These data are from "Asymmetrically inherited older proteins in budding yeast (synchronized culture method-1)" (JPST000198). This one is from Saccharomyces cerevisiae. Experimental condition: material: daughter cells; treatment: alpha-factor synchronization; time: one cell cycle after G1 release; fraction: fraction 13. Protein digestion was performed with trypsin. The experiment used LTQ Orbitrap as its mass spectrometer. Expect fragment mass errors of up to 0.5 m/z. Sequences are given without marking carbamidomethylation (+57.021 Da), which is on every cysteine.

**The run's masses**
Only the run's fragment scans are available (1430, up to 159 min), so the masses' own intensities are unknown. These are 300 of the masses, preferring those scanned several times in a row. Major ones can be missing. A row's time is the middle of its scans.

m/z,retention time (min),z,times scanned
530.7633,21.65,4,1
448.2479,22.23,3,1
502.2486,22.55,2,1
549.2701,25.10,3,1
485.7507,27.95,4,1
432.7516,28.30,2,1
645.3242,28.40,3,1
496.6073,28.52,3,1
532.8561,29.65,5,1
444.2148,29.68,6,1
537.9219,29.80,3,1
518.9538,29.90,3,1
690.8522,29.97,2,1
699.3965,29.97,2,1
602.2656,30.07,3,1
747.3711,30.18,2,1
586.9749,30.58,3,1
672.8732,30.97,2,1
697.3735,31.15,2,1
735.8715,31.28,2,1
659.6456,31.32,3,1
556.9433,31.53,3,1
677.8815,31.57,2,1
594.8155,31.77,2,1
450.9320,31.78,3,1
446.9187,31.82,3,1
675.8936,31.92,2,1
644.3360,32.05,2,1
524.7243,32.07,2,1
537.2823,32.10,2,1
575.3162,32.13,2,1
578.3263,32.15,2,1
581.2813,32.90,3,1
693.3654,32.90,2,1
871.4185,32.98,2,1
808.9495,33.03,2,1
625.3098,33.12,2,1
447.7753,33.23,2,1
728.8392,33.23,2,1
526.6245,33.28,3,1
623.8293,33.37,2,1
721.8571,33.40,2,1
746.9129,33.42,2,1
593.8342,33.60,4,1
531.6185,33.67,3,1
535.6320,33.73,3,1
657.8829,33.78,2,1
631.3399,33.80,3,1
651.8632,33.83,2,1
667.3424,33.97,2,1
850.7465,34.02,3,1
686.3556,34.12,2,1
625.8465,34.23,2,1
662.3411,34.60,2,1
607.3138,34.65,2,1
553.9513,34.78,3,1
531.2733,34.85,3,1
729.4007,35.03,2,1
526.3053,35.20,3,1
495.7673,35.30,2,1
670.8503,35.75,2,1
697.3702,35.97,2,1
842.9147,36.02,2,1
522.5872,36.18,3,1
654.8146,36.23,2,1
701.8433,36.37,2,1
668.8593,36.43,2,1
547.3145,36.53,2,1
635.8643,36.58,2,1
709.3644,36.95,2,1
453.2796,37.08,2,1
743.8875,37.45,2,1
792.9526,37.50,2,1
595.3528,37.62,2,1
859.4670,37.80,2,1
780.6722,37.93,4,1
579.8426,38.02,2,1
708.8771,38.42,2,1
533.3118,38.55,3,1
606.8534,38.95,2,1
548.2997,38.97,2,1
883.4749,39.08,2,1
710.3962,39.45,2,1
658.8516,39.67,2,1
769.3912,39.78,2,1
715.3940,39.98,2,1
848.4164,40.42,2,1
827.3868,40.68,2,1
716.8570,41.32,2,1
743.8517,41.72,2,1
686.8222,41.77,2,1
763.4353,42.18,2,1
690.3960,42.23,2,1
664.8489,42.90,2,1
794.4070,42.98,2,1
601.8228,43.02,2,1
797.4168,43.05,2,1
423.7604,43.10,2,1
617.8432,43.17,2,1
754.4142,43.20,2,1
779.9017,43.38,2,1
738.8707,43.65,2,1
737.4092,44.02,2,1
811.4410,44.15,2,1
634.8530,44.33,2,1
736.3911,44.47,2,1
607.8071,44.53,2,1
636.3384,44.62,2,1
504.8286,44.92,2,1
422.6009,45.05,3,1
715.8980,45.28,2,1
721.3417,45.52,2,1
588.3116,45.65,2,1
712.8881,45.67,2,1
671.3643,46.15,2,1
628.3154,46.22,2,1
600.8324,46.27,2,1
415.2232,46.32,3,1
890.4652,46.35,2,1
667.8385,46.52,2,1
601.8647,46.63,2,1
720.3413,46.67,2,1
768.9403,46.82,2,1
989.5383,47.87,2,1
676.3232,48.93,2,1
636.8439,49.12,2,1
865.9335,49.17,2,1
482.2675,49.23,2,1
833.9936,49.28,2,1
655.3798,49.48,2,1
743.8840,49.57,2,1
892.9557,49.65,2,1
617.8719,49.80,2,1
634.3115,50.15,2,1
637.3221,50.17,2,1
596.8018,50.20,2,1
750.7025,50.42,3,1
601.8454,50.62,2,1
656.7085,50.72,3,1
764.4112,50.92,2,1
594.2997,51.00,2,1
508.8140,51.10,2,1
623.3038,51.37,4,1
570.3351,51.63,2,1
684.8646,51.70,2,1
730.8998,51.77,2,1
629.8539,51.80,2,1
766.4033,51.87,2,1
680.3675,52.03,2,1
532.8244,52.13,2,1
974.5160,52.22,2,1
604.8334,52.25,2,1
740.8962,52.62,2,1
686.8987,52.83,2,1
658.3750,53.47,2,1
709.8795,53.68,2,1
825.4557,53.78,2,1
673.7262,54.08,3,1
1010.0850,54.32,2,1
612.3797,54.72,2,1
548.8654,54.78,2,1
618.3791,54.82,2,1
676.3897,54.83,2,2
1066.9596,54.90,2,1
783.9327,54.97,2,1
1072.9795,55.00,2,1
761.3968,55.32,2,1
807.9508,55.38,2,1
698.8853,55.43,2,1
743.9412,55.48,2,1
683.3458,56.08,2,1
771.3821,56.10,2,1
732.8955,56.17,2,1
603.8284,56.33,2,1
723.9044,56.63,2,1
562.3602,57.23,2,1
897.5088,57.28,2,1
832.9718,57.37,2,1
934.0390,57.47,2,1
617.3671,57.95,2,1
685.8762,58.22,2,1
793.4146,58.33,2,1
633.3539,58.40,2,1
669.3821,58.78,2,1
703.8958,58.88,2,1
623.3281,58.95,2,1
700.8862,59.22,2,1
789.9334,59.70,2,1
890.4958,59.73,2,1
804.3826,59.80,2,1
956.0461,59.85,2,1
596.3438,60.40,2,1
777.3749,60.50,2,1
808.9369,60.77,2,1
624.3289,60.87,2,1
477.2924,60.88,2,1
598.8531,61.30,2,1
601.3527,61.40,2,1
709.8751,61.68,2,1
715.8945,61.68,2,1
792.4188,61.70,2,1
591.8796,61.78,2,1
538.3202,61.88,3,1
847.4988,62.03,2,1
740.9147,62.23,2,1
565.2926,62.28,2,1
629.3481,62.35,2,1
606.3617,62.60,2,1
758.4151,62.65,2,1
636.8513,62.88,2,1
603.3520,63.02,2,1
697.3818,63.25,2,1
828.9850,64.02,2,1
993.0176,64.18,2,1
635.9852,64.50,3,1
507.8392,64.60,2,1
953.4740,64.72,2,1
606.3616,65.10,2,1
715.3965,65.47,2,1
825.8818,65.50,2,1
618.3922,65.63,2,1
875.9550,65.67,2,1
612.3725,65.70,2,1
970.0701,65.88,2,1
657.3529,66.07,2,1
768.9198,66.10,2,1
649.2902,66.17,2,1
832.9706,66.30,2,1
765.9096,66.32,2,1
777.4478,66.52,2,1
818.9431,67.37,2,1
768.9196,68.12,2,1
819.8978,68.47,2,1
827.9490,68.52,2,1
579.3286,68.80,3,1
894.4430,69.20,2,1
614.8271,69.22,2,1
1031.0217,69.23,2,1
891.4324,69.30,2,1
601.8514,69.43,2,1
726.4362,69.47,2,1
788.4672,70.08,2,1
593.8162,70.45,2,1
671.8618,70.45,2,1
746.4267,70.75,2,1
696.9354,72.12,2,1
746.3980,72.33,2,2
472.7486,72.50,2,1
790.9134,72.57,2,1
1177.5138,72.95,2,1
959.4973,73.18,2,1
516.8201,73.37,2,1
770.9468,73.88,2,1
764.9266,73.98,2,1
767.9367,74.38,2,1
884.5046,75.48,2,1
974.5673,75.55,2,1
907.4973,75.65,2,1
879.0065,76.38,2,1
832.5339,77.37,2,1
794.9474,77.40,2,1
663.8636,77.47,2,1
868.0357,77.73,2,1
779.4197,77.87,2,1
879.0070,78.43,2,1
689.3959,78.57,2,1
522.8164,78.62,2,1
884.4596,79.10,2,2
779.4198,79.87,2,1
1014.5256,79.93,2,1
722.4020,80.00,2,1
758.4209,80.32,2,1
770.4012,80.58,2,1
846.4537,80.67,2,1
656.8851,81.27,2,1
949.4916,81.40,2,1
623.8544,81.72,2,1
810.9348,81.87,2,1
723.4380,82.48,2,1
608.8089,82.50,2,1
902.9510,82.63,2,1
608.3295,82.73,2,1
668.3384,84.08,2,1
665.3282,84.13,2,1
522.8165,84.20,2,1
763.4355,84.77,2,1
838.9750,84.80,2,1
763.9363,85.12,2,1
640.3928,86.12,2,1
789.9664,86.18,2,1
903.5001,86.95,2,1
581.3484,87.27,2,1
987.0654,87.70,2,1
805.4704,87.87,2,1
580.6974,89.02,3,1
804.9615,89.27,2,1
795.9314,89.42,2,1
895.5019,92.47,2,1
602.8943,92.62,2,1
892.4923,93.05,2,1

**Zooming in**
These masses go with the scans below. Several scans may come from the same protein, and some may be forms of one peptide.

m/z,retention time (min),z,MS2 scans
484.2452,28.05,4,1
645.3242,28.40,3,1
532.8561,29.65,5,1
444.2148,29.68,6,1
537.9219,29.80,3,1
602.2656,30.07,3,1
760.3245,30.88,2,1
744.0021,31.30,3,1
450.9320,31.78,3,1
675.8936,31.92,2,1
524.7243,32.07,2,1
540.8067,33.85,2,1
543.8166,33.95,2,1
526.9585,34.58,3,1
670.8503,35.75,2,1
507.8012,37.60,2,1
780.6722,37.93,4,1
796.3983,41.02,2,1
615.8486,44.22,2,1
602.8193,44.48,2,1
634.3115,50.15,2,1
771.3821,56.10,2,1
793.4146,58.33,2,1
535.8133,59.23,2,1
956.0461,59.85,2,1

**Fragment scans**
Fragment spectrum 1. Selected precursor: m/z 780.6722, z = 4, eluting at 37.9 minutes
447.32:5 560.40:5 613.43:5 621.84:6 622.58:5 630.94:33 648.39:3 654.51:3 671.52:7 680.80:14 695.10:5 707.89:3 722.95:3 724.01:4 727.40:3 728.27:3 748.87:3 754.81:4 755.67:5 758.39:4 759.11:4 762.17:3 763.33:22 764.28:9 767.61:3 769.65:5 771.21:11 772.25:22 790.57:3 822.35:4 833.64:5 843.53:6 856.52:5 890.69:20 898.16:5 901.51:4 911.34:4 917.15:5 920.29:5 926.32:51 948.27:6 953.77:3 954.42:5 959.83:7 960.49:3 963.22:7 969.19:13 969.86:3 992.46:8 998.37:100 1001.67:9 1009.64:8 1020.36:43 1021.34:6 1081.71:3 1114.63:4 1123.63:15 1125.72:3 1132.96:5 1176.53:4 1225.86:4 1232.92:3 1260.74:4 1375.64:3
Assignment: KSEPTIISPKPFSKPQEPVKAEEAEQPK (98%)
Protein: Actin-binding protein (ABP1, P15891)
Explained peaks:
- y25^3, 926.32
- y18^2, 1020.36
- y20-18^2, 1123.63
- y18^3, 680.80
- y26^3, 969.19
- b14^2, 771.21
- b8, 856.52
- y16^2, 898.16
- y8, 901.51
- b10, 1081.71
- y14^2, 790.57

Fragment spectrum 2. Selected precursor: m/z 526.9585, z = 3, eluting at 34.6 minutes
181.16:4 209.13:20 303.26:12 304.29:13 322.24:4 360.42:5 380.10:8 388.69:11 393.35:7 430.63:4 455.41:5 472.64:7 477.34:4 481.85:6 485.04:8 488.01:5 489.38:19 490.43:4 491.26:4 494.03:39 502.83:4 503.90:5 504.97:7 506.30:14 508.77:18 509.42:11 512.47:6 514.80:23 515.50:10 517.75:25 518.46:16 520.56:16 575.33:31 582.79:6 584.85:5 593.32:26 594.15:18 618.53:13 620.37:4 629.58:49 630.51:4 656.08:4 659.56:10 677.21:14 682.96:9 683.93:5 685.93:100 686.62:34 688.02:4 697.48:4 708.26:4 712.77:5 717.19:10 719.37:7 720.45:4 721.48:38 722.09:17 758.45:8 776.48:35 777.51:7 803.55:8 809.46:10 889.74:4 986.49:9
Assignment: HALALSPIGTEGERK (99%)
Protein: Putative glucokinase-2 (EMI2, Q04409)
Explained peaks:
- y13^2, 685.93
- y12^2, 629.58
- y9^2, 494.03
- y14^2, 721.48
- y7, 776.48
- b6-18, 575.33
- b6, 593.32
- b2, 209.13
- y4, 489.38
- b5, 506.30
- b3-18, 304.29
- y5, 618.53
- y2, 303.26
- y7^2, 388.69
- b14^2, 717.19
- y9, 986.49
- b8, 803.55
- y7-18, 758.45
- y6, 719.37
- y7 isotope, 777.51
- y6^2, 360.42
- a2, 181.16
- y4 isotope, 490.43
- b3, 322.24
- y6 isotope, 720.45

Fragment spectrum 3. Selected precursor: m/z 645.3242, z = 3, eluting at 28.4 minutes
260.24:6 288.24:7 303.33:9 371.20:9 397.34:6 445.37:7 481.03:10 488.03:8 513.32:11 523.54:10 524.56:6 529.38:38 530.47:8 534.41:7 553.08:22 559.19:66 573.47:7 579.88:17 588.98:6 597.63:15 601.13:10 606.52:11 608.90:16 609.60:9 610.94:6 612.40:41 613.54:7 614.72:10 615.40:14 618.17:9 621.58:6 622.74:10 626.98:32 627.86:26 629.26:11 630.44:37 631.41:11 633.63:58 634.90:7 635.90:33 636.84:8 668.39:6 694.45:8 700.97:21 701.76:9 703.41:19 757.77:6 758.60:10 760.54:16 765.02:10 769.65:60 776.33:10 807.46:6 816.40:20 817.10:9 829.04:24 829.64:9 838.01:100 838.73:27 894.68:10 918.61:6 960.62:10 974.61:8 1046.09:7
Assignment: VCHHIELASEQTPERK (99%)
Protein: Glutamate decarboxylase (GAD1, Q04792)
Explained peaks:
- y14^2, 838.01
- y14^3, 559.19
- y13^2, 769.65
- y15^3 or y5-18, 612.40
- y4, 529.38
- y5, 630.44
- y14-18^2, 829.04
- y12^2, 700.97
- b14^2, 816.40
- b12^2, 703.41
- y10^2 or b10-18^2, 579.88
- y5 isotope, 631.41
- b5-18, 629.26
- b8^2, 481.03
- y9^2, 523.54
- y6, 758.60
- b8, 960.62
- b6, 776.33
- b15^2, 894.68
- y2, 303.33
- y8^2, 488.03
- y8, 974.61
- y4 isotope, 530.47
- b12-18^2, 694.45
- b4, 534.41
- b7^2, 445.37
- b2, 260.24
- b14-18^2, 807.46
- b10^2, 588.98
- b3, 397.34

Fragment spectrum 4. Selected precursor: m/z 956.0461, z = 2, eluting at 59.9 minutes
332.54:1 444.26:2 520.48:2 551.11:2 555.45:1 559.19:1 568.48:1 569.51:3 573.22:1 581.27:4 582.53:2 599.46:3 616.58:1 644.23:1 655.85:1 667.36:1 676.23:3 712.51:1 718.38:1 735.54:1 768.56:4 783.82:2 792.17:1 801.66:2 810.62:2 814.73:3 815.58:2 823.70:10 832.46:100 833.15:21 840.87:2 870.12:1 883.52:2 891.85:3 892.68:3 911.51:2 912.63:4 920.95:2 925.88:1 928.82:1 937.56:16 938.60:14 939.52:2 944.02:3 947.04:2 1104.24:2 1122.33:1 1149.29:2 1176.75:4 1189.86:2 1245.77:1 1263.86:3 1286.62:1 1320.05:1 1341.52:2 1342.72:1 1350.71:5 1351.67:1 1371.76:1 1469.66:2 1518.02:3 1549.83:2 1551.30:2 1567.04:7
Assignment: not identified

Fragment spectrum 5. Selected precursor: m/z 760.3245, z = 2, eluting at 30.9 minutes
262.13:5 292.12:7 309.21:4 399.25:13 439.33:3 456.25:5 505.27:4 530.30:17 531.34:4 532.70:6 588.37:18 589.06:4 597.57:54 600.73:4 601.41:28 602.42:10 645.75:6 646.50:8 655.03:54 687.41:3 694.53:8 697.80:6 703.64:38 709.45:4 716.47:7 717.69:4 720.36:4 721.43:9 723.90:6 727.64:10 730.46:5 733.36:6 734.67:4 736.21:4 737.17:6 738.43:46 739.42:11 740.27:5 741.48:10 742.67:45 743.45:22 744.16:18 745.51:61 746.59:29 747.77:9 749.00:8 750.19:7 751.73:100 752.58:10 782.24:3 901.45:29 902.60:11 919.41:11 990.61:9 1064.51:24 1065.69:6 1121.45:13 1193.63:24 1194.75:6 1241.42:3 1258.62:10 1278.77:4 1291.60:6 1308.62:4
Assignment: NPDEYYHAMHSR (99%)
Protein: U3 small nucleolar RNA-associated protein 11 (UTP11, P34247)
Explained peaks:
- parent-18^2, 751.73
- y9^2, 597.57
- y10^2, 655.03
- y6, 738.43
- y11^2, 703.64
- y7, 901.45
- y5, 601.41
- y8, 1064.51
- y9, 1193.63
- y9-18^2, 588.37
- y4, 530.30
- b9, 1121.45
- y3, 399.25
- b7, 919.41
- y7 isotope, 902.60
- y6 isotope, 739.42
- b10, 1258.62
- y5 isotope, 602.42
- y6-17, 721.43
- y11-18^2, 694.53
- y8 isotope, 1065.69
- y9 isotope, 1194.75
- y8^2, 532.70
- y10-17, 1291.60
- y2, 262.13
- b4, 456.25
- b3-18, 309.21
- y10, 1308.62
- y4 isotope, 531.34
- y6-18, 720.36
- b4-17, 439.33
- b6, 782.24
- b10-17, 1241.42

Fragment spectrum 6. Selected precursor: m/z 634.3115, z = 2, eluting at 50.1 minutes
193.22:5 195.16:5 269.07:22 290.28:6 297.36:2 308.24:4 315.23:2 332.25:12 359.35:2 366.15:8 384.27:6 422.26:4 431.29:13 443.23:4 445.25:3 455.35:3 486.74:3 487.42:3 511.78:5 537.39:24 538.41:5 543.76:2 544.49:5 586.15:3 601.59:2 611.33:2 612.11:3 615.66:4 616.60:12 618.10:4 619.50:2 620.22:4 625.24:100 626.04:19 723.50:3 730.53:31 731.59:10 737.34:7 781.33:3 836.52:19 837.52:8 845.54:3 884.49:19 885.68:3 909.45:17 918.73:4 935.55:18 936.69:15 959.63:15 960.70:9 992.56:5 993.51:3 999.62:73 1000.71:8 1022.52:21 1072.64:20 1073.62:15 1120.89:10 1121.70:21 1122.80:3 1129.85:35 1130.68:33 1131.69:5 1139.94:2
Assignment: HMDFSYQLVK (99%)
Protein: mRNA-capping enzyme subunit alpha (CEG1, Q01159)
Explained peaks:
- parent-18^2, 625.24
- y8, 999.62
- y9, 1130.68
- b2, 269.07
- b9, 1121.70
- b8, 1022.52
- y7, 884.49
- b7, 909.45
- y8 isotope, 1000.71
- b3-18, 366.15
- b3, 384.27
- y9 isotope, 1131.69
- y7 isotope, 885.68
- y4, 487.42
- b9 isotope, 1122.80
- b6, 781.33
- y3, 359.35

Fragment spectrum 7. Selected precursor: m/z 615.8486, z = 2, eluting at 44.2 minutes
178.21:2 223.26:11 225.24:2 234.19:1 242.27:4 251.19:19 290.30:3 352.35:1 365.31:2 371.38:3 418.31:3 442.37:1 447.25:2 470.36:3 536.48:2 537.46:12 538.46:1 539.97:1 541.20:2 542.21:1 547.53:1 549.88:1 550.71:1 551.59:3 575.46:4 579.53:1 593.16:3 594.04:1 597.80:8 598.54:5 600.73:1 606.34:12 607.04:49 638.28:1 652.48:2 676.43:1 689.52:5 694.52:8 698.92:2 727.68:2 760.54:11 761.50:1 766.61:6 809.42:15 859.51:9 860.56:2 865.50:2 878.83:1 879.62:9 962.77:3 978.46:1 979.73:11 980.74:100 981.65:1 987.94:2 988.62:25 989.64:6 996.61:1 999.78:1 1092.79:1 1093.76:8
Assignment: HITINDLSVGR(+6) (99%)
Protein: Peroxiredoxin TSA2 (TSA2, Q04120)
Explained peaks:
- y9, 980.74
- parent-18^2, 607.04
- b2, 251.19
- y5, 537.46
- a2, 223.26
- y8, 879.62
- y10, 1093.76
- b6, 694.52
- y7, 766.61
- a5, 551.59
- b5^2, 290.30
- y9-18, 962.77
- y9 isotope, 981.65
- y5 isotope, 538.46

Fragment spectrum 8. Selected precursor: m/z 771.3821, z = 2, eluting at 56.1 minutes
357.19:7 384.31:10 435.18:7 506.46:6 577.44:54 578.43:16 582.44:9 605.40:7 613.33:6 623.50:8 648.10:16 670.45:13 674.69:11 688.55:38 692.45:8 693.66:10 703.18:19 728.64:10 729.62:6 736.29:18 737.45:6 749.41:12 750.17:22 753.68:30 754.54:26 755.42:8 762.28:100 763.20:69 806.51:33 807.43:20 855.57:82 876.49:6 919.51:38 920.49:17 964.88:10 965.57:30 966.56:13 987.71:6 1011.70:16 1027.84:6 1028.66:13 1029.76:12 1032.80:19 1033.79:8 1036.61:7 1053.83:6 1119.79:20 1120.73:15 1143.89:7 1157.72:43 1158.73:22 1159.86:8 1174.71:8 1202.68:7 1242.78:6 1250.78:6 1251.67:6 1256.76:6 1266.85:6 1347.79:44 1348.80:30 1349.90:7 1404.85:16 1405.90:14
Assignment: HGPMSLINDAMVTR (99%)
Protein: Small nuclear ribonucleoprotein Sm D2 (SMD2, Q06217)
Explained peaks:
- parent-18^2, 762.28
- y5, 577.44
- y12, 1347.79
- y8, 919.51
- y7, 806.51
- y12 isotope, 1348.80
- b9, 965.57
- y7 isotope, 807.43
- y10, 1119.79
- y13^2, 703.18
- y9, 1032.80
- y8 isotope, 920.49
- y13, 1404.85
- y5 isotope, 578.43
- y10 isotope, 1120.73
- y13 isotope, 1405.90
- b9 isotope, 966.56
- y12^2, 674.69
- y6, 692.45
- y9 isotope, 1033.79
- b6, 623.50
- b10, 1036.61
- b6-18, 605.40
- b12, 1266.85
- y11, 1250.78
- y4, 506.46

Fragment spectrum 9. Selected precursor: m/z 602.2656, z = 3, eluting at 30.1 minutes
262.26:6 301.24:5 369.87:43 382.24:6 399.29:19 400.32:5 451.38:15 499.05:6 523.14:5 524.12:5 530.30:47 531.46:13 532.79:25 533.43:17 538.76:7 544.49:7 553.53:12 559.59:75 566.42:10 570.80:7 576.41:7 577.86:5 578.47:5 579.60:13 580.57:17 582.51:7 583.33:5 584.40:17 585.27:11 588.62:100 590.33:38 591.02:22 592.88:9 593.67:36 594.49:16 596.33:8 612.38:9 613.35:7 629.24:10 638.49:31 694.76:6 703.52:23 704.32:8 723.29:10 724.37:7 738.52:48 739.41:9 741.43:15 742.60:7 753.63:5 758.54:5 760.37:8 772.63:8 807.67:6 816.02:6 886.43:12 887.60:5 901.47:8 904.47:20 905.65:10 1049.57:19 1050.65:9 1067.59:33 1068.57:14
Compared with scan 5, the neutral mass is about 285.14 Da heavier. Shared peaks include that scan's y2, y3, y4, y6, y7, y8^2 and y11^2. Shifted by that mass: scan 5's b4 to 741.43 (b6 here), b6 to 1067.59 (b8 here).
Assignment: ERNPDEYYHAMHSR (99%)
Protein: U3 small nucleolar RNA-associated protein 11 (UTP11, P34247)
Explained peaks:
- y13^3, 559.59
- y6, 738.52
- y4, 530.30
- y6^2, 369.87
- b8, 1067.59
- b10^2, 638.49
- y8^2, 532.79
- y11^2, 703.52
- b7, 904.47
- y3, 399.29
- y5-17 or a5, 584.40
- y7^2, 451.38
- b6, 741.43
- b8 isotope, 1068.57
- y4 isotope, 531.46
- b7-18, 886.43
- b7 isotope, 905.65
- y6 isotope, 739.41
- b5, 612.38
- b12^2, 772.63
- y7, 901.47
- y12^2, 760.37
- b6 isotope, 742.60
- b13^2, 816.02
- y2, 262.26
- b3, 400.32
- b7-18 isotope, 887.60

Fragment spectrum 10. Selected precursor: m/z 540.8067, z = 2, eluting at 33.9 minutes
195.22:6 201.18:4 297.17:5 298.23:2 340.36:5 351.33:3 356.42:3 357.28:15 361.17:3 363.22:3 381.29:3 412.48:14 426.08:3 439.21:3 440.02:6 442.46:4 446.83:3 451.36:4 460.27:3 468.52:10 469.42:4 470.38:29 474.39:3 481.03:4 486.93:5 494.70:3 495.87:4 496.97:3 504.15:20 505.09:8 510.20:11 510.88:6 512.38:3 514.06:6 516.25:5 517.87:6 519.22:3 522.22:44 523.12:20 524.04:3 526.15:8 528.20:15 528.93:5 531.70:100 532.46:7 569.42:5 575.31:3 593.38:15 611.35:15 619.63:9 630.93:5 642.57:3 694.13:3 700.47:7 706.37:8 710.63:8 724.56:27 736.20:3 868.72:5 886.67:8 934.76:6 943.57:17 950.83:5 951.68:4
Assignment: HGSVTEIPLK (99%)
Protein: Nucleoporin POM152 (POM152, P39685)
Explained peaks:
- parent-18^2, 531.70
- y4, 470.38
- b7, 724.56
- y9, 943.57
- b6, 611.35
- y3, 357.28
- b6-18, 593.38
- b7-18, 706.37
- y8, 886.67
- y6, 700.47
- b2, 195.22
- y3-17, 340.36
- b4-18, 363.22
- b4, 381.29

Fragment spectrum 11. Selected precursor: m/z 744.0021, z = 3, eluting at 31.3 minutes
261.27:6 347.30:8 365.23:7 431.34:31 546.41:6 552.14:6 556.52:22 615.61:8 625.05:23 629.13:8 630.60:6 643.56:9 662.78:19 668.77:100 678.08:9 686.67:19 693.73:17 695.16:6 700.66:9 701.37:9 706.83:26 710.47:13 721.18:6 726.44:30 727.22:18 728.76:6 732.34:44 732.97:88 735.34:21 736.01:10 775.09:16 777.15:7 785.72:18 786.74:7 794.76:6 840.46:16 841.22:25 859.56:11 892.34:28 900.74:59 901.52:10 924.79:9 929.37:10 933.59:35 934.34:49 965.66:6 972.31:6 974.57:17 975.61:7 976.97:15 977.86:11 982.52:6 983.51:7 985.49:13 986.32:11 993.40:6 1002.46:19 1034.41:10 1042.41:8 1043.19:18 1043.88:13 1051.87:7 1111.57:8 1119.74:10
Assignment: INHWMYHHHDDTPDGINK (99%)
Protein: 3',5'-cyclic-nucleotide phosphodiesterase 2 (PDE2, P06776)
Explained peaks:
- y16^3, 668.77
- b14^2, 900.74
- y15^2, 933.59
- y4, 431.34
- y7-18, 726.44
- y11^2, 625.05
- y10^2, 556.52
- b10^2, 686.67
- y12^2, 693.73
- y9, 974.57
- y14^2, 840.46
- y13^2, 775.09
- b16^2, 985.49
- y8, 859.56
- b15^2, 929.37
- y6, 643.56
- b9^2, 629.13
- y10, 1111.57
- b17^2, 1042.41
- b3, 365.23
- y9 isotope, 975.61
- b7, 982.52
- y2, 261.27
- y5, 546.41

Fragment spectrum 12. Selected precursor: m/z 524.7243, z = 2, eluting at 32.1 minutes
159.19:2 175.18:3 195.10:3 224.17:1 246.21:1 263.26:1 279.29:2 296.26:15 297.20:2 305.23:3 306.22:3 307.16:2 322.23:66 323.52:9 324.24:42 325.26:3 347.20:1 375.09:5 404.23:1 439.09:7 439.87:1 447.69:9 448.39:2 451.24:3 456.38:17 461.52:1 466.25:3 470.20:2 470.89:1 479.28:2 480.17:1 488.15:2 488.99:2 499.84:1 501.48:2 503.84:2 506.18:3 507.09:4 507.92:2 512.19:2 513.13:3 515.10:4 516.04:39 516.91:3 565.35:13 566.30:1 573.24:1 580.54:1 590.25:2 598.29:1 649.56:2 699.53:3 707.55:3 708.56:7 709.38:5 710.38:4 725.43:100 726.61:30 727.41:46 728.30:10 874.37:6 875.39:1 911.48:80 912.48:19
Assignment: HWCNEFR (99%)
Protein: Pro-apoptotic serine protease NMA111 (NMA111, P53920)
Explained peaks:
- y5, 725.43
- y6, 911.48
- y2, 322.23
- b5, 727.41
- b2, 324.24
- parent-18^2, 516.04
- y5 isotope, 726.61
- y6 isotope, 912.48
- y6^2 or a3, 456.38
- a2, 296.26
- y4, 565.35
- b5 isotope, 728.30
- b6, 874.37
- y2-17, 305.23
- y1, 175.18
- b3-18, 466.25
- y3, 451.24
- y4 isotope, 566.30
- b6 isotope, 875.39

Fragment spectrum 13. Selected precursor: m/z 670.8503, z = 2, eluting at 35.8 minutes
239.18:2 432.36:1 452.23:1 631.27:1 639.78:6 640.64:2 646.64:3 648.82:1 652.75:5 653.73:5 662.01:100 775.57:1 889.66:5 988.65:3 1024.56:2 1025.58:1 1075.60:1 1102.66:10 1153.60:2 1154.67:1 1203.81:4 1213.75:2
Assignment: HTNVNETLSGLR (99%)
Protein: GRASP65 homolog protein 1 (GRH1, Q04410)
Explained peaks:
- parent-18^2, 662.01
- y10, 1102.66
- y8, 889.66
- y11, 1203.81
- y6, 646.64
- y9, 988.65
- b2, 239.18
- y4, 432.36
- y7, 775.57

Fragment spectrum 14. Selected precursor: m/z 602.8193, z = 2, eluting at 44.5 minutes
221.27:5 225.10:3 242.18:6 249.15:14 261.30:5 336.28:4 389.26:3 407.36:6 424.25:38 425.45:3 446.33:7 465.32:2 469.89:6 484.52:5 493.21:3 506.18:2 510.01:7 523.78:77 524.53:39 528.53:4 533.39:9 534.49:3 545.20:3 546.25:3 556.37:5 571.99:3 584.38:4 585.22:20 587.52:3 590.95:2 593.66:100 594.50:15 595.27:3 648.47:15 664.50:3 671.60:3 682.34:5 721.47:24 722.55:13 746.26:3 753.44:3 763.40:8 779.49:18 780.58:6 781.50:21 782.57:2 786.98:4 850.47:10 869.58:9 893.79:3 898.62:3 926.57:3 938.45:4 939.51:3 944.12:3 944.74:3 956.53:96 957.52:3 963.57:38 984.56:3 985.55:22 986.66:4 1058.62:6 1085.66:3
Assignment: unassigned

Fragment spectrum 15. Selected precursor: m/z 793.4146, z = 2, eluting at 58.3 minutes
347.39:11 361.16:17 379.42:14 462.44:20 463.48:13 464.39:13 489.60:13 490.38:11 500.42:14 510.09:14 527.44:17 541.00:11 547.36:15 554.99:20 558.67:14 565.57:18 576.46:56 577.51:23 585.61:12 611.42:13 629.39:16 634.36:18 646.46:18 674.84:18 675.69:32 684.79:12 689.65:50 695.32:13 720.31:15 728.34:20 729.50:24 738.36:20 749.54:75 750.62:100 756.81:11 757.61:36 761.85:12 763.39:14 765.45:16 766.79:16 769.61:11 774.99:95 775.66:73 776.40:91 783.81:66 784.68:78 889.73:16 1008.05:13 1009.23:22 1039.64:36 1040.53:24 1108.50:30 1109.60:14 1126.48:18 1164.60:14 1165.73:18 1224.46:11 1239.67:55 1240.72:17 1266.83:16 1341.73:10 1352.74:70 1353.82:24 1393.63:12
Assignment: GGTFRDEYISIISK (99%)
Protein: GRASP65 homolog protein 1 (GRH1, Q04410)
Explained peaks:
- parent-18^2, 784.68
- b12, 1352.74
- b11, 1239.67
- b9, 1039.64
- b10-18, 1108.50
- b12 isotope, 1353.82
- b9 isotope, 1040.53
- b6, 634.36
- b10, 1126.48
- b11 isotope, 1240.72
- y5, 547.36
- b7, 763.39
- b10-18 isotope, 1109.60
- y3, 347.39

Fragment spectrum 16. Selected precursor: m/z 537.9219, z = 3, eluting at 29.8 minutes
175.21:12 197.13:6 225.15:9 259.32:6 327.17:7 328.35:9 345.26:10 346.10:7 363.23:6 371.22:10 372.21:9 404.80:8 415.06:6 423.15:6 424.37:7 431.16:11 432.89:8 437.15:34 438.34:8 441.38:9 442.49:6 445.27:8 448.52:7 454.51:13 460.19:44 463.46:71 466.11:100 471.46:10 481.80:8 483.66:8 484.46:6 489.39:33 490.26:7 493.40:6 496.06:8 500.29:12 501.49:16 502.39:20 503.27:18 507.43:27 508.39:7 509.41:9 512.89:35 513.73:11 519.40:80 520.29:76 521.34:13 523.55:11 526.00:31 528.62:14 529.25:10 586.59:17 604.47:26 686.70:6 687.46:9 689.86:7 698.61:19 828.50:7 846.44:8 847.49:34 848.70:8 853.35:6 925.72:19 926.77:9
Assignment: SESHFVPSHDNSIR (99%)
Protein: Chromatin modification-related protein EAF1 (EAF1, Q06337)
Explained peaks:
- y12^3, 466.11
- y8^2, 463.46
- y9^2, 512.89
- y11^3, 437.15
- y4, 489.39
- y5, 604.47
- y12^2, 698.61
- y8, 925.72
- y10^2, 586.59
- y8-18^2, 454.51
- y1, 175.21
- y4-18, 471.46
- y8 isotope, 926.77
- b6, 687.46
- b4, 441.38
- b9-18^2, 496.06
- y7, 828.50
- y4 isotope, 490.26
- y7^2, 415.06

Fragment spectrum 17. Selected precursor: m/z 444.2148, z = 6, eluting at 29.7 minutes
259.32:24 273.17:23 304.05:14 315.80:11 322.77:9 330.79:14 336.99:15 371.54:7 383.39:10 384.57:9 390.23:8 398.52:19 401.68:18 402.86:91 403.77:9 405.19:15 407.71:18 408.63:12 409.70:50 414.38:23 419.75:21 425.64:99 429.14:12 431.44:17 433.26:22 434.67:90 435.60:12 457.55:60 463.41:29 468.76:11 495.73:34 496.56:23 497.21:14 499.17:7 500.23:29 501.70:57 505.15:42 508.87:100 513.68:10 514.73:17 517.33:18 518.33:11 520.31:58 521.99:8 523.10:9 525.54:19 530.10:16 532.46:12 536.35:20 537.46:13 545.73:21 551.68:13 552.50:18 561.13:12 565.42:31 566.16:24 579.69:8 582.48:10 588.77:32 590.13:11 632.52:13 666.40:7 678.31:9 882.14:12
Assignment: GPRPHDSENIHEQHQMHLNVER (99%)
Protein: Actin-related protein 5 (ARP5, P53946)
Explained peaks:
- b12^3, 457.55
- y12^3, 520.31
- b9^2, 495.73
- y4-17 or b13^3, 500.23
- b5^2, 273.17
- y4, 517.33
- b10^2, 552.50
- b6^2, 330.79
- y2, 304.05
- b15^2, 882.14
- b4-18, 390.23
- y4-18, 499.17

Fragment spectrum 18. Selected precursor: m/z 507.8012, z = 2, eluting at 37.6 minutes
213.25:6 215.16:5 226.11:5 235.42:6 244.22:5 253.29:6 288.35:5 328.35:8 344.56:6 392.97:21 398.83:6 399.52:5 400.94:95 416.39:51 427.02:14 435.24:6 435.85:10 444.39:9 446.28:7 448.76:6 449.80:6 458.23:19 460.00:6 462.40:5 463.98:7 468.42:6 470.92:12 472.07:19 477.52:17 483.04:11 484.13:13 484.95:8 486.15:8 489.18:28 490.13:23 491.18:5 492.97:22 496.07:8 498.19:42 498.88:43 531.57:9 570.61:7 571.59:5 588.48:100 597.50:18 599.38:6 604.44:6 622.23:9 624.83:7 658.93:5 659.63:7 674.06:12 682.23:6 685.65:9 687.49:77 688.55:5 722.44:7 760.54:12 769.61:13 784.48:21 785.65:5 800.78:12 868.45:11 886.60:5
Assignment: VDIVGDIRK (99%)
Protein: Deoxyhypusine synthase (DYS1, P38791)
Explained peaks:
- y5, 588.48
- y7^2, 400.94
- y6, 687.49
- y3, 416.39
- parent-18^2, 498.88
- y7, 800.78
- b8, 868.45
- y4, 531.57
- b3, 328.35
- b6, 599.38
- b2, 215.16
- y6 isotope, 688.55

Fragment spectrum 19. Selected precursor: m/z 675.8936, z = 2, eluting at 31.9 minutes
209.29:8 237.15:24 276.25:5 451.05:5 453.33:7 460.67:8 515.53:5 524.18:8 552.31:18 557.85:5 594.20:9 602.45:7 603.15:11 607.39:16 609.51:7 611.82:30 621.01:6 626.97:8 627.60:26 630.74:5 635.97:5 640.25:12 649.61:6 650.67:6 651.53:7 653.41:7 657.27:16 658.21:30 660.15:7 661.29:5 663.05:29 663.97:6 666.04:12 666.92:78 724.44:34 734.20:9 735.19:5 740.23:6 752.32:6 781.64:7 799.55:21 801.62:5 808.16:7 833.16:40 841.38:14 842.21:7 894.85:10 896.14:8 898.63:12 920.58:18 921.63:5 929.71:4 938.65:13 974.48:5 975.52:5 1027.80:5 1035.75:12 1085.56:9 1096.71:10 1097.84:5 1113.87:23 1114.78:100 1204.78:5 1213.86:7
Assignment: HVSEVGDK(+6)LNLK(+6) (99%)
Protein: Serine palmitoyltransferase 2 (LCB2, P40970)
Explained peaks:
- y10, 1114.78
- parent-18^2, 666.92
- b7, 724.44
- y5, 627.60
- b2, 237.15
- y7, 799.55
- b5, 552.31
- y11^2, 607.39
- b8-17, 841.38
- y8, 898.63
- y10-18, 1096.71
- b10, 1085.56
- a2, 209.29
- b4, 453.33
- b8-17 isotope, 842.21
- y11, 1213.86
- y7-18, 781.64
- y10^2, 557.85
- y9, 1027.80
- y10-18 isotope, 1097.84

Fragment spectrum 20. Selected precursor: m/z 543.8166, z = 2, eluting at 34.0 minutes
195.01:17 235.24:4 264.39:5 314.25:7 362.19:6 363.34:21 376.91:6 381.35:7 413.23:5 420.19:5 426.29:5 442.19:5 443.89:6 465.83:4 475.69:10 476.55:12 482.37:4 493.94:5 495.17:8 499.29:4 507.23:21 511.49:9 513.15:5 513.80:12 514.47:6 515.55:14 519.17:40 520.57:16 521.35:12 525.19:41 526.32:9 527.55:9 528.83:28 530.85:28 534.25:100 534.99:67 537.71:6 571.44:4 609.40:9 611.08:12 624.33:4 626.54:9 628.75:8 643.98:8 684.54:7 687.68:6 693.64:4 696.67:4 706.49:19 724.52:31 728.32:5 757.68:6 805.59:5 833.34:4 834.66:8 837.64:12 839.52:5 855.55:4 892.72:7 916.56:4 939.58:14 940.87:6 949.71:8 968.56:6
Against scan 10, the neutral mass is about 6.02 Da heavier. The peaks in common include that scan's b2, b4 and b7. Shifted by that mass: scan 10's y3 to 363.34, y4 to 476.55, y6 to 706.49, y8 to 892.72, y9 to 949.71.
Assignment: HGSVTEIPLK(+6) (99%)
Protein: Nucleoporin POM152 (POM152, P39685)
Explained peaks:
- parent-18^2, 534.99
- b7, 724.52
- y3, 363.34
- y6, 706.49
- b2, 195.01
- y4, 476.55
- y9^2, 475.69
- y9, 949.71
- y8, 892.72
- b4, 381.35
- y7, 805.59
- b5, 482.37
- b9-18, 916.56

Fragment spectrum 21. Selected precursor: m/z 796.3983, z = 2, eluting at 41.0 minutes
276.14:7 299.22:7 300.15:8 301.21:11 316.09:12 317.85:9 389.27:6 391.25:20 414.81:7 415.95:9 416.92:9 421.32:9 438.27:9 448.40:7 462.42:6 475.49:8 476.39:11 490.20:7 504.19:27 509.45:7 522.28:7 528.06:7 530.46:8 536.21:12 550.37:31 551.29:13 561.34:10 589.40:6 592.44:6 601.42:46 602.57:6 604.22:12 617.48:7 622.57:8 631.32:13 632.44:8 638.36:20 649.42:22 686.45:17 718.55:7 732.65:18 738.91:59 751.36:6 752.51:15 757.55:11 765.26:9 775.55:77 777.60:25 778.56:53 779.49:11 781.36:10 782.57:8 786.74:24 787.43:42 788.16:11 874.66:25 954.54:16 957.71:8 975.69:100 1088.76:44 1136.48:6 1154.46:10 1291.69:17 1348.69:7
Assignment: DCDIITVHSLHGPK (99%)
Protein: Prephenate dehydrogenase [NADP(+)] (TYR1, P20049)
Explained peaks:
- y9, 975.69
- y7, 775.55
- y13^2, 738.91
- y11^2, 601.42
- y10, 1088.76
- parent-18^2, 787.43
- b4, 504.19
- y8, 874.66
- y6, 638.36
- b3, 391.25
- b11, 1291.69
- b8, 954.54
- y3, 301.21
- a4, 476.39
- y7-18, 757.55
- y4, 438.27
- y4-17, 421.32
- y9-18, 957.71
- b12, 1348.69
- b2, 276.14
- b6, 718.55
- b5, 617.48
- a5, 589.40
- y11-18^2, 592.44

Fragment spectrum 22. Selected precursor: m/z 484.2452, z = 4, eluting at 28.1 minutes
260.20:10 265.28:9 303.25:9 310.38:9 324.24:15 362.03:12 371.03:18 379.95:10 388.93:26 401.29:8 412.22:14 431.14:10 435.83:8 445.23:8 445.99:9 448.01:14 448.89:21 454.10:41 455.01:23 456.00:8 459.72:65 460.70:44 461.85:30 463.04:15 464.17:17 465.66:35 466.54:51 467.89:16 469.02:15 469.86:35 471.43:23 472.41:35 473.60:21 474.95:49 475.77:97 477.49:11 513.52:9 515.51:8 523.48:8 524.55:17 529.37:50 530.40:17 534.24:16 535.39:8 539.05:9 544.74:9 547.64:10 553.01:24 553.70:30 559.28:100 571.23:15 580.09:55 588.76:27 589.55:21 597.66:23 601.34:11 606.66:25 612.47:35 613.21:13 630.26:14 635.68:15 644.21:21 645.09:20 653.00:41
The same neutral mass as scan 3, at another charge and at about the same time. Recurring here: scan 3's b2, b4, b10^2, y2, y4, y5, y9^2 and y14^3.
Assignment: VCHHIELASEQTPERK (99%)
Protein: Glutamate decarboxylase (GAD1, Q04792)
Explained peaks:
- y14^3, 559.28
- y10^2, 580.09
- y4, 529.37
- b11^2, 653.00
- b10^2, 588.76
- b9^2, 524.55
- y4 isotope, 530.40
- b4, 534.24
- y5, 630.26
- b2, 260.20
- y2, 303.25
- y9^2, 523.48
- b4 isotope, 535.39

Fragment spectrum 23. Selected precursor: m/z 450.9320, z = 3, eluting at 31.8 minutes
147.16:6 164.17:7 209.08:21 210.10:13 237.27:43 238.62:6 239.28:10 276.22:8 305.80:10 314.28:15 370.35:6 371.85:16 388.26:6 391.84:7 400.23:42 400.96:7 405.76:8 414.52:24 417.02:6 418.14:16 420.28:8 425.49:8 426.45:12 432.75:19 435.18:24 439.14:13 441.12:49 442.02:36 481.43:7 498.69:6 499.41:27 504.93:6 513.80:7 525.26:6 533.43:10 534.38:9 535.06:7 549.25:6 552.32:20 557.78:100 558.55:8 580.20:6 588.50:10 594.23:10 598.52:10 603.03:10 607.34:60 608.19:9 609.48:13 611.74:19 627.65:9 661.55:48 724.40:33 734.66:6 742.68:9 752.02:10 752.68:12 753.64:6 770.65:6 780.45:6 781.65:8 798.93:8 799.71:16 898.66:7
The same neutral mass as scan 19, in a different charge state and at about the same time. The peaks in common include that scan's b2, b5, b7, y5, y7, y8, y10^2 and y11^2.
Assignment: HVSEVGDK(+6)LNLK(+6) (98%)
Protein: Serine palmitoyltransferase 2 (LCB2, P40970)
Explained peaks:
- y10^2, 557.78
- y11^2, 607.34
- y8-18^2, 441.12
- b2, 237.27
- y7^2, 400.23
- b7, 724.40
- b5, 552.32
- y7, 799.71
- y6^2, 371.85
- b6, 609.48
- y6, 742.68
- y5, 627.65
- y7-18, 781.65
- y8, 898.66

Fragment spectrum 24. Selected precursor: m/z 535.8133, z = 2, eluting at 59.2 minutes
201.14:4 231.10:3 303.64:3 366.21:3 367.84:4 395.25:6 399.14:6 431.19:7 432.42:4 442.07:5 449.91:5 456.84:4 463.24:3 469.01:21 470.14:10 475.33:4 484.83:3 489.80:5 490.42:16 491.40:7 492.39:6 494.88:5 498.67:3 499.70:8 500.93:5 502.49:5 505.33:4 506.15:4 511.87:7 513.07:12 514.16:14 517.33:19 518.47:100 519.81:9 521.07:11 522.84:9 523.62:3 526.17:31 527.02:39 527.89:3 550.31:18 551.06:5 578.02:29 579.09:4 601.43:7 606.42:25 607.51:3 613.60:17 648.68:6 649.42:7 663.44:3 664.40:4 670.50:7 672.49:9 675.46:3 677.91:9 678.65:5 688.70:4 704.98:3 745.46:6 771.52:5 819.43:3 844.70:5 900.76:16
Assignment: AVEVASLFTK(+6) (75%)
Protein: N-terminal acetyltransferase A complex subunit NAT1 (NAT1, P12945), if the peptide is right
Explained peaks:
- parent-18^2, 527.02
- y8, 900.76
- y4, 514.16
- y6, 672.49
- b7, 670.50
- y5, 601.43
- y7, 771.52

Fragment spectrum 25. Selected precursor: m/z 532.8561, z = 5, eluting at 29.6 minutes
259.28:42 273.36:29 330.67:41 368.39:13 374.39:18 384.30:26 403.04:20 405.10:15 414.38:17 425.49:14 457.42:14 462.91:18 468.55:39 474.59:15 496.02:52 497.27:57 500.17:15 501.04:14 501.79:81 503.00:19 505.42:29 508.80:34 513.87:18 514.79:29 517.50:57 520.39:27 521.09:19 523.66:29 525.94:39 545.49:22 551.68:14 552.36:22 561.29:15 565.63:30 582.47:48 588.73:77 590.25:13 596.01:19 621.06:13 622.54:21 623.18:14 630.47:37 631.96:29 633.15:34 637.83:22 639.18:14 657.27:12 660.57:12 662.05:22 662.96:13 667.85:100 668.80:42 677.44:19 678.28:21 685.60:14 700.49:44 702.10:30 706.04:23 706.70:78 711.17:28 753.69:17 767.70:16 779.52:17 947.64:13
Same neutral mass as scan 17, in a different charge state and at about the same time. The peaks in common include scan 17's b5^2, b6^2, b9^2 and y4.
Assignment: GPRPHDSENIHEQHQMHLNVER (99%)
Protein: Actin-related protein 5 (ARP5, P53946)
Explained peaks:
- y16^3, 667.85
- y4, 517.50
- b9^2, 496.02
- y4^2, 259.28
- b6^2, 330.67
- y5, 630.47
- b5^2, 273.36
- y11^2, 711.17
- y3, 403.04
- b7^2, 374.39
- y12^2, 779.52
- b13^3 or y4-17, 500.17
- b12^2, 685.60
- b16^2, 947.64
- b11^2, 621.06

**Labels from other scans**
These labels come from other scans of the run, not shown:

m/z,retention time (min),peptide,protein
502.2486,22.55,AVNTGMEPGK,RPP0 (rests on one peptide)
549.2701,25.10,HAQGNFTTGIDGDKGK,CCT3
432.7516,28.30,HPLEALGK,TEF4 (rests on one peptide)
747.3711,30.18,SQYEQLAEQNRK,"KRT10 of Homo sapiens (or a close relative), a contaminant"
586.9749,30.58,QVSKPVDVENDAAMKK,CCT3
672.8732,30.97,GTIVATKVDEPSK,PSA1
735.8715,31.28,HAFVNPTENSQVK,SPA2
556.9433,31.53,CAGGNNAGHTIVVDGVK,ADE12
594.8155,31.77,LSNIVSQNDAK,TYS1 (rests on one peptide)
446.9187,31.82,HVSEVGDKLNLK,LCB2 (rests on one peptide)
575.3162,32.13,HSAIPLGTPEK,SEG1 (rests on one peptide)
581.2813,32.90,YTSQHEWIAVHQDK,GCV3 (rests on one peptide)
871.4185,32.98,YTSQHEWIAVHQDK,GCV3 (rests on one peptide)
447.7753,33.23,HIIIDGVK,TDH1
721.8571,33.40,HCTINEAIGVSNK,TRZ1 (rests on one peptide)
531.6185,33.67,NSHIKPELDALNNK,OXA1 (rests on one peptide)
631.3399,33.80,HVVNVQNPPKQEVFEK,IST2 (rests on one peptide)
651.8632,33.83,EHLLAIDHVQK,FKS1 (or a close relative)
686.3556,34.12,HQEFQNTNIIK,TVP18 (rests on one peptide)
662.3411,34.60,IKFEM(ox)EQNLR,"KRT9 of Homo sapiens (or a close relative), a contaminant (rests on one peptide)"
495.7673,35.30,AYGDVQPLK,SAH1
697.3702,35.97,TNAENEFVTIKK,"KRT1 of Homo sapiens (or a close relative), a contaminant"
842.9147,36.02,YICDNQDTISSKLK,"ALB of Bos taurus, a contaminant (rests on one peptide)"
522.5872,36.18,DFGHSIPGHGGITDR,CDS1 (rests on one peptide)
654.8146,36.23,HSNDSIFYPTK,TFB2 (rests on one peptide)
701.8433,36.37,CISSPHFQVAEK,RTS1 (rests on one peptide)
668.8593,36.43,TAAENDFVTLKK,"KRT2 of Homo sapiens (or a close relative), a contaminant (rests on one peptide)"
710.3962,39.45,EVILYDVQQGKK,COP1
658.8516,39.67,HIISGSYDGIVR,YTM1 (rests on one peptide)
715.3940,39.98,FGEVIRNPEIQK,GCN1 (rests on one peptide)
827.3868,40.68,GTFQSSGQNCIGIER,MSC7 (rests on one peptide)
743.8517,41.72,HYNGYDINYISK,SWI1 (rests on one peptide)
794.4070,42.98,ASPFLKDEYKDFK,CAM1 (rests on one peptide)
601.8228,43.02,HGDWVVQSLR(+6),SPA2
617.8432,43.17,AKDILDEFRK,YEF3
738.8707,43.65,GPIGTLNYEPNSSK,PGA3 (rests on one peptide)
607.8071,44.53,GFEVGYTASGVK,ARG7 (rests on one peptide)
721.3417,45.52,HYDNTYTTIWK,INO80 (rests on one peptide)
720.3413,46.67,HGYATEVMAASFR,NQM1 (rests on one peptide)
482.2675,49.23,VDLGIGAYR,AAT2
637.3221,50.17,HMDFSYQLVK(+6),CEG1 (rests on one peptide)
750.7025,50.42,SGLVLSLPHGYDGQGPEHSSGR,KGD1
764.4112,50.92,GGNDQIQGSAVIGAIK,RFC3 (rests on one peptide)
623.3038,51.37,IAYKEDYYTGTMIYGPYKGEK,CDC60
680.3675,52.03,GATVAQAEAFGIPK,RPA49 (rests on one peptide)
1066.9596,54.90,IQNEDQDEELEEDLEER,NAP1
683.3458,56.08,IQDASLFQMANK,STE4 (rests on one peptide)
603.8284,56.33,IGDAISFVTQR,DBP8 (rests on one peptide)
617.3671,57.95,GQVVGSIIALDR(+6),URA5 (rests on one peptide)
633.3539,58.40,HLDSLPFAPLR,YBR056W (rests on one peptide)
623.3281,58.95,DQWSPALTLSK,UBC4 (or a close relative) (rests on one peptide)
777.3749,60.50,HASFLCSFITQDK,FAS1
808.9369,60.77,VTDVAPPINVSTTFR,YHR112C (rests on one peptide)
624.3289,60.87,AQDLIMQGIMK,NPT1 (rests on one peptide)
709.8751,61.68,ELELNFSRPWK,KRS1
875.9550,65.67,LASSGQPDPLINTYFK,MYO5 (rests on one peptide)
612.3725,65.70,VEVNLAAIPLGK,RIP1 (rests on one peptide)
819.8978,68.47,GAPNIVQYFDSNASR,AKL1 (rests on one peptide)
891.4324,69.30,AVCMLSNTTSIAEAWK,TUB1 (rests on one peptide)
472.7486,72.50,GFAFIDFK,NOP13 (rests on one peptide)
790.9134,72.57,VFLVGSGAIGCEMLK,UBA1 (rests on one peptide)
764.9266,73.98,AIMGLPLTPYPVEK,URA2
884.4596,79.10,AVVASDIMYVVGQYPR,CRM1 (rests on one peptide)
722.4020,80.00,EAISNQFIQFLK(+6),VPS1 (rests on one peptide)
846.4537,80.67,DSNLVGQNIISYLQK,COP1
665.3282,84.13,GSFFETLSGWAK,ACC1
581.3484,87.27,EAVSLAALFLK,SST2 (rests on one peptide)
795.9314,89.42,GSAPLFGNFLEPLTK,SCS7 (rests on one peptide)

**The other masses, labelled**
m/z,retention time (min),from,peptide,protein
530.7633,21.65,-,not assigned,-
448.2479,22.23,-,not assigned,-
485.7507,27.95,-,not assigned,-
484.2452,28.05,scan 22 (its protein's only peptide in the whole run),VCHHIELASEQTPERK,GAD1 (rests on one peptide)
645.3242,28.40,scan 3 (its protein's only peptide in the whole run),VCHHIELASEQTPERK,GAD1 (rests on one peptide)
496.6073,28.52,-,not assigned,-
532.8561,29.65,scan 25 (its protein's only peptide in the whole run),GPRPHDSENIHEQHQMHLNVER,ARP5 (rests on one peptide)
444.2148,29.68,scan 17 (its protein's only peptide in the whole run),GPRPHDSENIHEQHQMHLNVER,ARP5 (rests on one peptide)
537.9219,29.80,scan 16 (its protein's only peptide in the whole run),SESHFVPSHDNSIR,EAF1 (rests on one peptide)
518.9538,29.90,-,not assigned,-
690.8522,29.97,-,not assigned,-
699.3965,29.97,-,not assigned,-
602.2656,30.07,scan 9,ERNPDEYYHAMHSR,UTP11
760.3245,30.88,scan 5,NPDEYYHAMHSR,UTP11
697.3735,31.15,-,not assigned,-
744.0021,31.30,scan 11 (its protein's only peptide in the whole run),INHWMYHHHDDTPDGINK,PDE2 (rests on one peptide)
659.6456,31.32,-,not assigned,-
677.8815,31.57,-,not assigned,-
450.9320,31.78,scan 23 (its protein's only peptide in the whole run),HVSEVGDK(+6)LNLK(+6),LCB2 (rests on one peptide)
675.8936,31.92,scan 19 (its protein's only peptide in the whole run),HVSEVGDK(+6)LNLK(+6),LCB2 (rests on one peptide)
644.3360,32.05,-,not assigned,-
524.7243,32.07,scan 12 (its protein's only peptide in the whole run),HWCNEFR,NMA111 (rests on one peptide)
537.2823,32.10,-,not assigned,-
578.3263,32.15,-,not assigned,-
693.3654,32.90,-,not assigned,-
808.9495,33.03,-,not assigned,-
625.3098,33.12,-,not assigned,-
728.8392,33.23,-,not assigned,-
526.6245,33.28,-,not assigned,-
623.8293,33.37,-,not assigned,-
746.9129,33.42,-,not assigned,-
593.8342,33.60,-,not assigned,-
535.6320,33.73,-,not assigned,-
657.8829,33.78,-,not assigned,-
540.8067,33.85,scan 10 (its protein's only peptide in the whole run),HGSVTEIPLK,POM152 (rests on one peptide)
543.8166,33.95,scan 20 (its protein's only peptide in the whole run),HGSVTEIPLK(+6),POM152 (rests on one peptide)
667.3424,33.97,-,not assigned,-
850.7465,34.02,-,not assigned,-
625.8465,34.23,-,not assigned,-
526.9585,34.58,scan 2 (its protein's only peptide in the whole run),HALALSPIGTEGERK,EMI2 (rests on one peptide)
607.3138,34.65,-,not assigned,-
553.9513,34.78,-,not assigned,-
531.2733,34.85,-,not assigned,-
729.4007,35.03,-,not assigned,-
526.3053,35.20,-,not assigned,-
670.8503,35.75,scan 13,HTNVNETLSGLR,GRH1
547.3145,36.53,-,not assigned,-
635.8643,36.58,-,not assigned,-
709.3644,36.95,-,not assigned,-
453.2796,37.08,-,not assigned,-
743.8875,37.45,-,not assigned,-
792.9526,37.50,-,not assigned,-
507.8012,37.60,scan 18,VDIVGDIRK,DYS1
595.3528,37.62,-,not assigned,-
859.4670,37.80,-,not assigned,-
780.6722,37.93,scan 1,KSEPTIISPKPFSKPQEPVKAEEAEQPK,ABP1
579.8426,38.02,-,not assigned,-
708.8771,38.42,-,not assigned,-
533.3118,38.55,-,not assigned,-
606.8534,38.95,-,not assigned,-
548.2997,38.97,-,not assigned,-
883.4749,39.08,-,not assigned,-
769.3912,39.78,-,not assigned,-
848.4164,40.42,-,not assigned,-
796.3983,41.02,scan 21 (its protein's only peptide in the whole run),DCDIITVHSLHGPK,TYR1 (rests on one peptide)
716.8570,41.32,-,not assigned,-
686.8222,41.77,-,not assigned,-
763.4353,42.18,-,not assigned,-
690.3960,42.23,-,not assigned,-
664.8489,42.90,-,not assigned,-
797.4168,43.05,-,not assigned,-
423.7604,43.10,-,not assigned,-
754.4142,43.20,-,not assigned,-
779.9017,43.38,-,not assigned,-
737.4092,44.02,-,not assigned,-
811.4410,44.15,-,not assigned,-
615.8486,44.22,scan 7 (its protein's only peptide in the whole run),HITINDLSVGR(+6),TSA2 (rests on one peptide)
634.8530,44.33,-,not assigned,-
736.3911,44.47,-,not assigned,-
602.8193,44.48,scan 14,not assigned,-
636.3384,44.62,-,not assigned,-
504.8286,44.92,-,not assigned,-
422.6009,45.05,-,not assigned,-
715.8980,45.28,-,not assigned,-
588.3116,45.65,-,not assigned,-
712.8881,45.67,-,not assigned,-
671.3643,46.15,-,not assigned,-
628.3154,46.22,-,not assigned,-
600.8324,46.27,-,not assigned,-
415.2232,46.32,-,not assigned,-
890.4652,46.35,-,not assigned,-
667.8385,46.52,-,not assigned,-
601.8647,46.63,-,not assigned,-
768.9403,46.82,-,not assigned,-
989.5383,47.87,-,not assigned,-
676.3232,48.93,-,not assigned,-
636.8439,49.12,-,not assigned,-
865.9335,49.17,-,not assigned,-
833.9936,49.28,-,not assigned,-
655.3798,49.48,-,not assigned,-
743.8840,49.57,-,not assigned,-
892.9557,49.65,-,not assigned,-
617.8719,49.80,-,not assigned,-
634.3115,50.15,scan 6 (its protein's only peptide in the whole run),HMDFSYQLVK,CEG1 (rests on one peptide)
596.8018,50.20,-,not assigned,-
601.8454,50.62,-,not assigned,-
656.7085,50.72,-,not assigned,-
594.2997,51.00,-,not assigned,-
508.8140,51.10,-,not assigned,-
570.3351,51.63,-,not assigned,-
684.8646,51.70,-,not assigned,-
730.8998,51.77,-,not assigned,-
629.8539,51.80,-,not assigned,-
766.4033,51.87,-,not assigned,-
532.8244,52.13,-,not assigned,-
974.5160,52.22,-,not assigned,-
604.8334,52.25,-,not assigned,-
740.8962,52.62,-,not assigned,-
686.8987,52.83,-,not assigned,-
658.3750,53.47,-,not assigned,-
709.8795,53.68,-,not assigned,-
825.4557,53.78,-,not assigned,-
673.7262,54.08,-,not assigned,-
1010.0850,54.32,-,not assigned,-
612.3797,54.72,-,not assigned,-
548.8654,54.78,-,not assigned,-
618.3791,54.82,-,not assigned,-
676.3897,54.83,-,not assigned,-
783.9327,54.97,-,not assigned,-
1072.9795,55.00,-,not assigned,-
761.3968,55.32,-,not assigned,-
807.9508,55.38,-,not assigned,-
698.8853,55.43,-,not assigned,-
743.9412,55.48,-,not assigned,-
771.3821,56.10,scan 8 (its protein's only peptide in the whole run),HGPMSLINDAMVTR,SMD2 (rests on one peptide)
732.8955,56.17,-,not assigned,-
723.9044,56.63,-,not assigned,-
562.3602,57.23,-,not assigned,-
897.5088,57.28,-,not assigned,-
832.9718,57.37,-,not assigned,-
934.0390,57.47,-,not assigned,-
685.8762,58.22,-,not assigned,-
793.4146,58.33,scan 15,GGTFRDEYISIISK,GRH1
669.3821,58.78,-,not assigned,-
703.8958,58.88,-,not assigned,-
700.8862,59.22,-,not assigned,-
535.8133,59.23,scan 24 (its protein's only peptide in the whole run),AVEVASLFTK(+6) (uncertain),"NAT1, if the peptide is right (rests on one peptide)"
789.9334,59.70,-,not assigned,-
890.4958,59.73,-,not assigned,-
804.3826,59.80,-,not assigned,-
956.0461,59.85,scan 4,not assigned,-
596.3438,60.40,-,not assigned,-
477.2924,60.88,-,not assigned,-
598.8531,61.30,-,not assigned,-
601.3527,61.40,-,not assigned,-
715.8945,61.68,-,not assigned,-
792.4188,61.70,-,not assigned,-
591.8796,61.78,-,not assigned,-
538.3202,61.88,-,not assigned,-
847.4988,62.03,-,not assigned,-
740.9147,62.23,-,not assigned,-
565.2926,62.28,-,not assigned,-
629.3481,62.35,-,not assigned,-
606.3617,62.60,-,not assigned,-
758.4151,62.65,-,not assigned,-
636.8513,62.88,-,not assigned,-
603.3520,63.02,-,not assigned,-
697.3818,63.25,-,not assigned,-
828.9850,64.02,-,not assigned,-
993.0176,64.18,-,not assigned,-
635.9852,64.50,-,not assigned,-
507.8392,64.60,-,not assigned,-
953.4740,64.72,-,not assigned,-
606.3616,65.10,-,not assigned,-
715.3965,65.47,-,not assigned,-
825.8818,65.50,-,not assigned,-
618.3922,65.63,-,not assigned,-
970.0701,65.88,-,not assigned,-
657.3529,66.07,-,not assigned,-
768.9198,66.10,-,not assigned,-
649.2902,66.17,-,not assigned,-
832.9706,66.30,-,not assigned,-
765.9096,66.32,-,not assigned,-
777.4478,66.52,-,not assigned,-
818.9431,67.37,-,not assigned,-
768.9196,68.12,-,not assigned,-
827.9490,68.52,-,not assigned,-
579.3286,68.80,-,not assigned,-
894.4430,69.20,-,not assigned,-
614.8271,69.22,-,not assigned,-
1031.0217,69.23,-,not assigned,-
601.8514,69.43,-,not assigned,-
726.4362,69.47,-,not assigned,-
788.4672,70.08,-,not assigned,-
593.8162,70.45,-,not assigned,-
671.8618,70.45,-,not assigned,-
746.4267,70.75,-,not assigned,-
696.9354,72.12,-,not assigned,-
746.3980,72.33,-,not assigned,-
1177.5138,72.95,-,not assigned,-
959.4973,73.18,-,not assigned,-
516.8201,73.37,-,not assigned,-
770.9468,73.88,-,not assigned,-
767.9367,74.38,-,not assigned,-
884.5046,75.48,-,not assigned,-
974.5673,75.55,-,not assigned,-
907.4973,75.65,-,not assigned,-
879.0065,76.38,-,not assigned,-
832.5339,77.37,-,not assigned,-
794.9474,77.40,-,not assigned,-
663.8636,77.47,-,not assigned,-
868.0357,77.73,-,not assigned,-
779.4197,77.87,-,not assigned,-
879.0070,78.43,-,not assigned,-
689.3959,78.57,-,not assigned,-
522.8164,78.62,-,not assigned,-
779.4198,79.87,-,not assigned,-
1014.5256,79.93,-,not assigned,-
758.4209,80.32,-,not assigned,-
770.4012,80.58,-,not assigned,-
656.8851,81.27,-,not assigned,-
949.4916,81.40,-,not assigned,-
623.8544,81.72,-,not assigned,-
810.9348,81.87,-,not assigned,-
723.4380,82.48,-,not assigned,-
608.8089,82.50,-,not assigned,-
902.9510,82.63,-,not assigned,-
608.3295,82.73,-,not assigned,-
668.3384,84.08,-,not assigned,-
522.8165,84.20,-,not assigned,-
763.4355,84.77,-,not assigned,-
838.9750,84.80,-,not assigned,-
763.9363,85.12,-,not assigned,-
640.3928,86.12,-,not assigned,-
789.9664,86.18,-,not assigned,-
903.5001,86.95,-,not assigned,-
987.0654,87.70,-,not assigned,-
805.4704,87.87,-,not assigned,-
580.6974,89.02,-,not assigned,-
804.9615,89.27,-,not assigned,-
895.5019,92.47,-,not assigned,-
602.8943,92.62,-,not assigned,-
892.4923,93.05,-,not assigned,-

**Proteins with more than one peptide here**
- Scans 5 and 9: 2 peptides of U3 small nucleolar RNA-associated protein 11 (UTP11, P34247). These scans cover residues 57-70 of its 250 residues.
- Scans 13 and 15: 2 peptides of GRASP65 homolog protein 1 (GRH1, Q04410). These scans cover residues 58-69 and 133-146 of its 372 residues.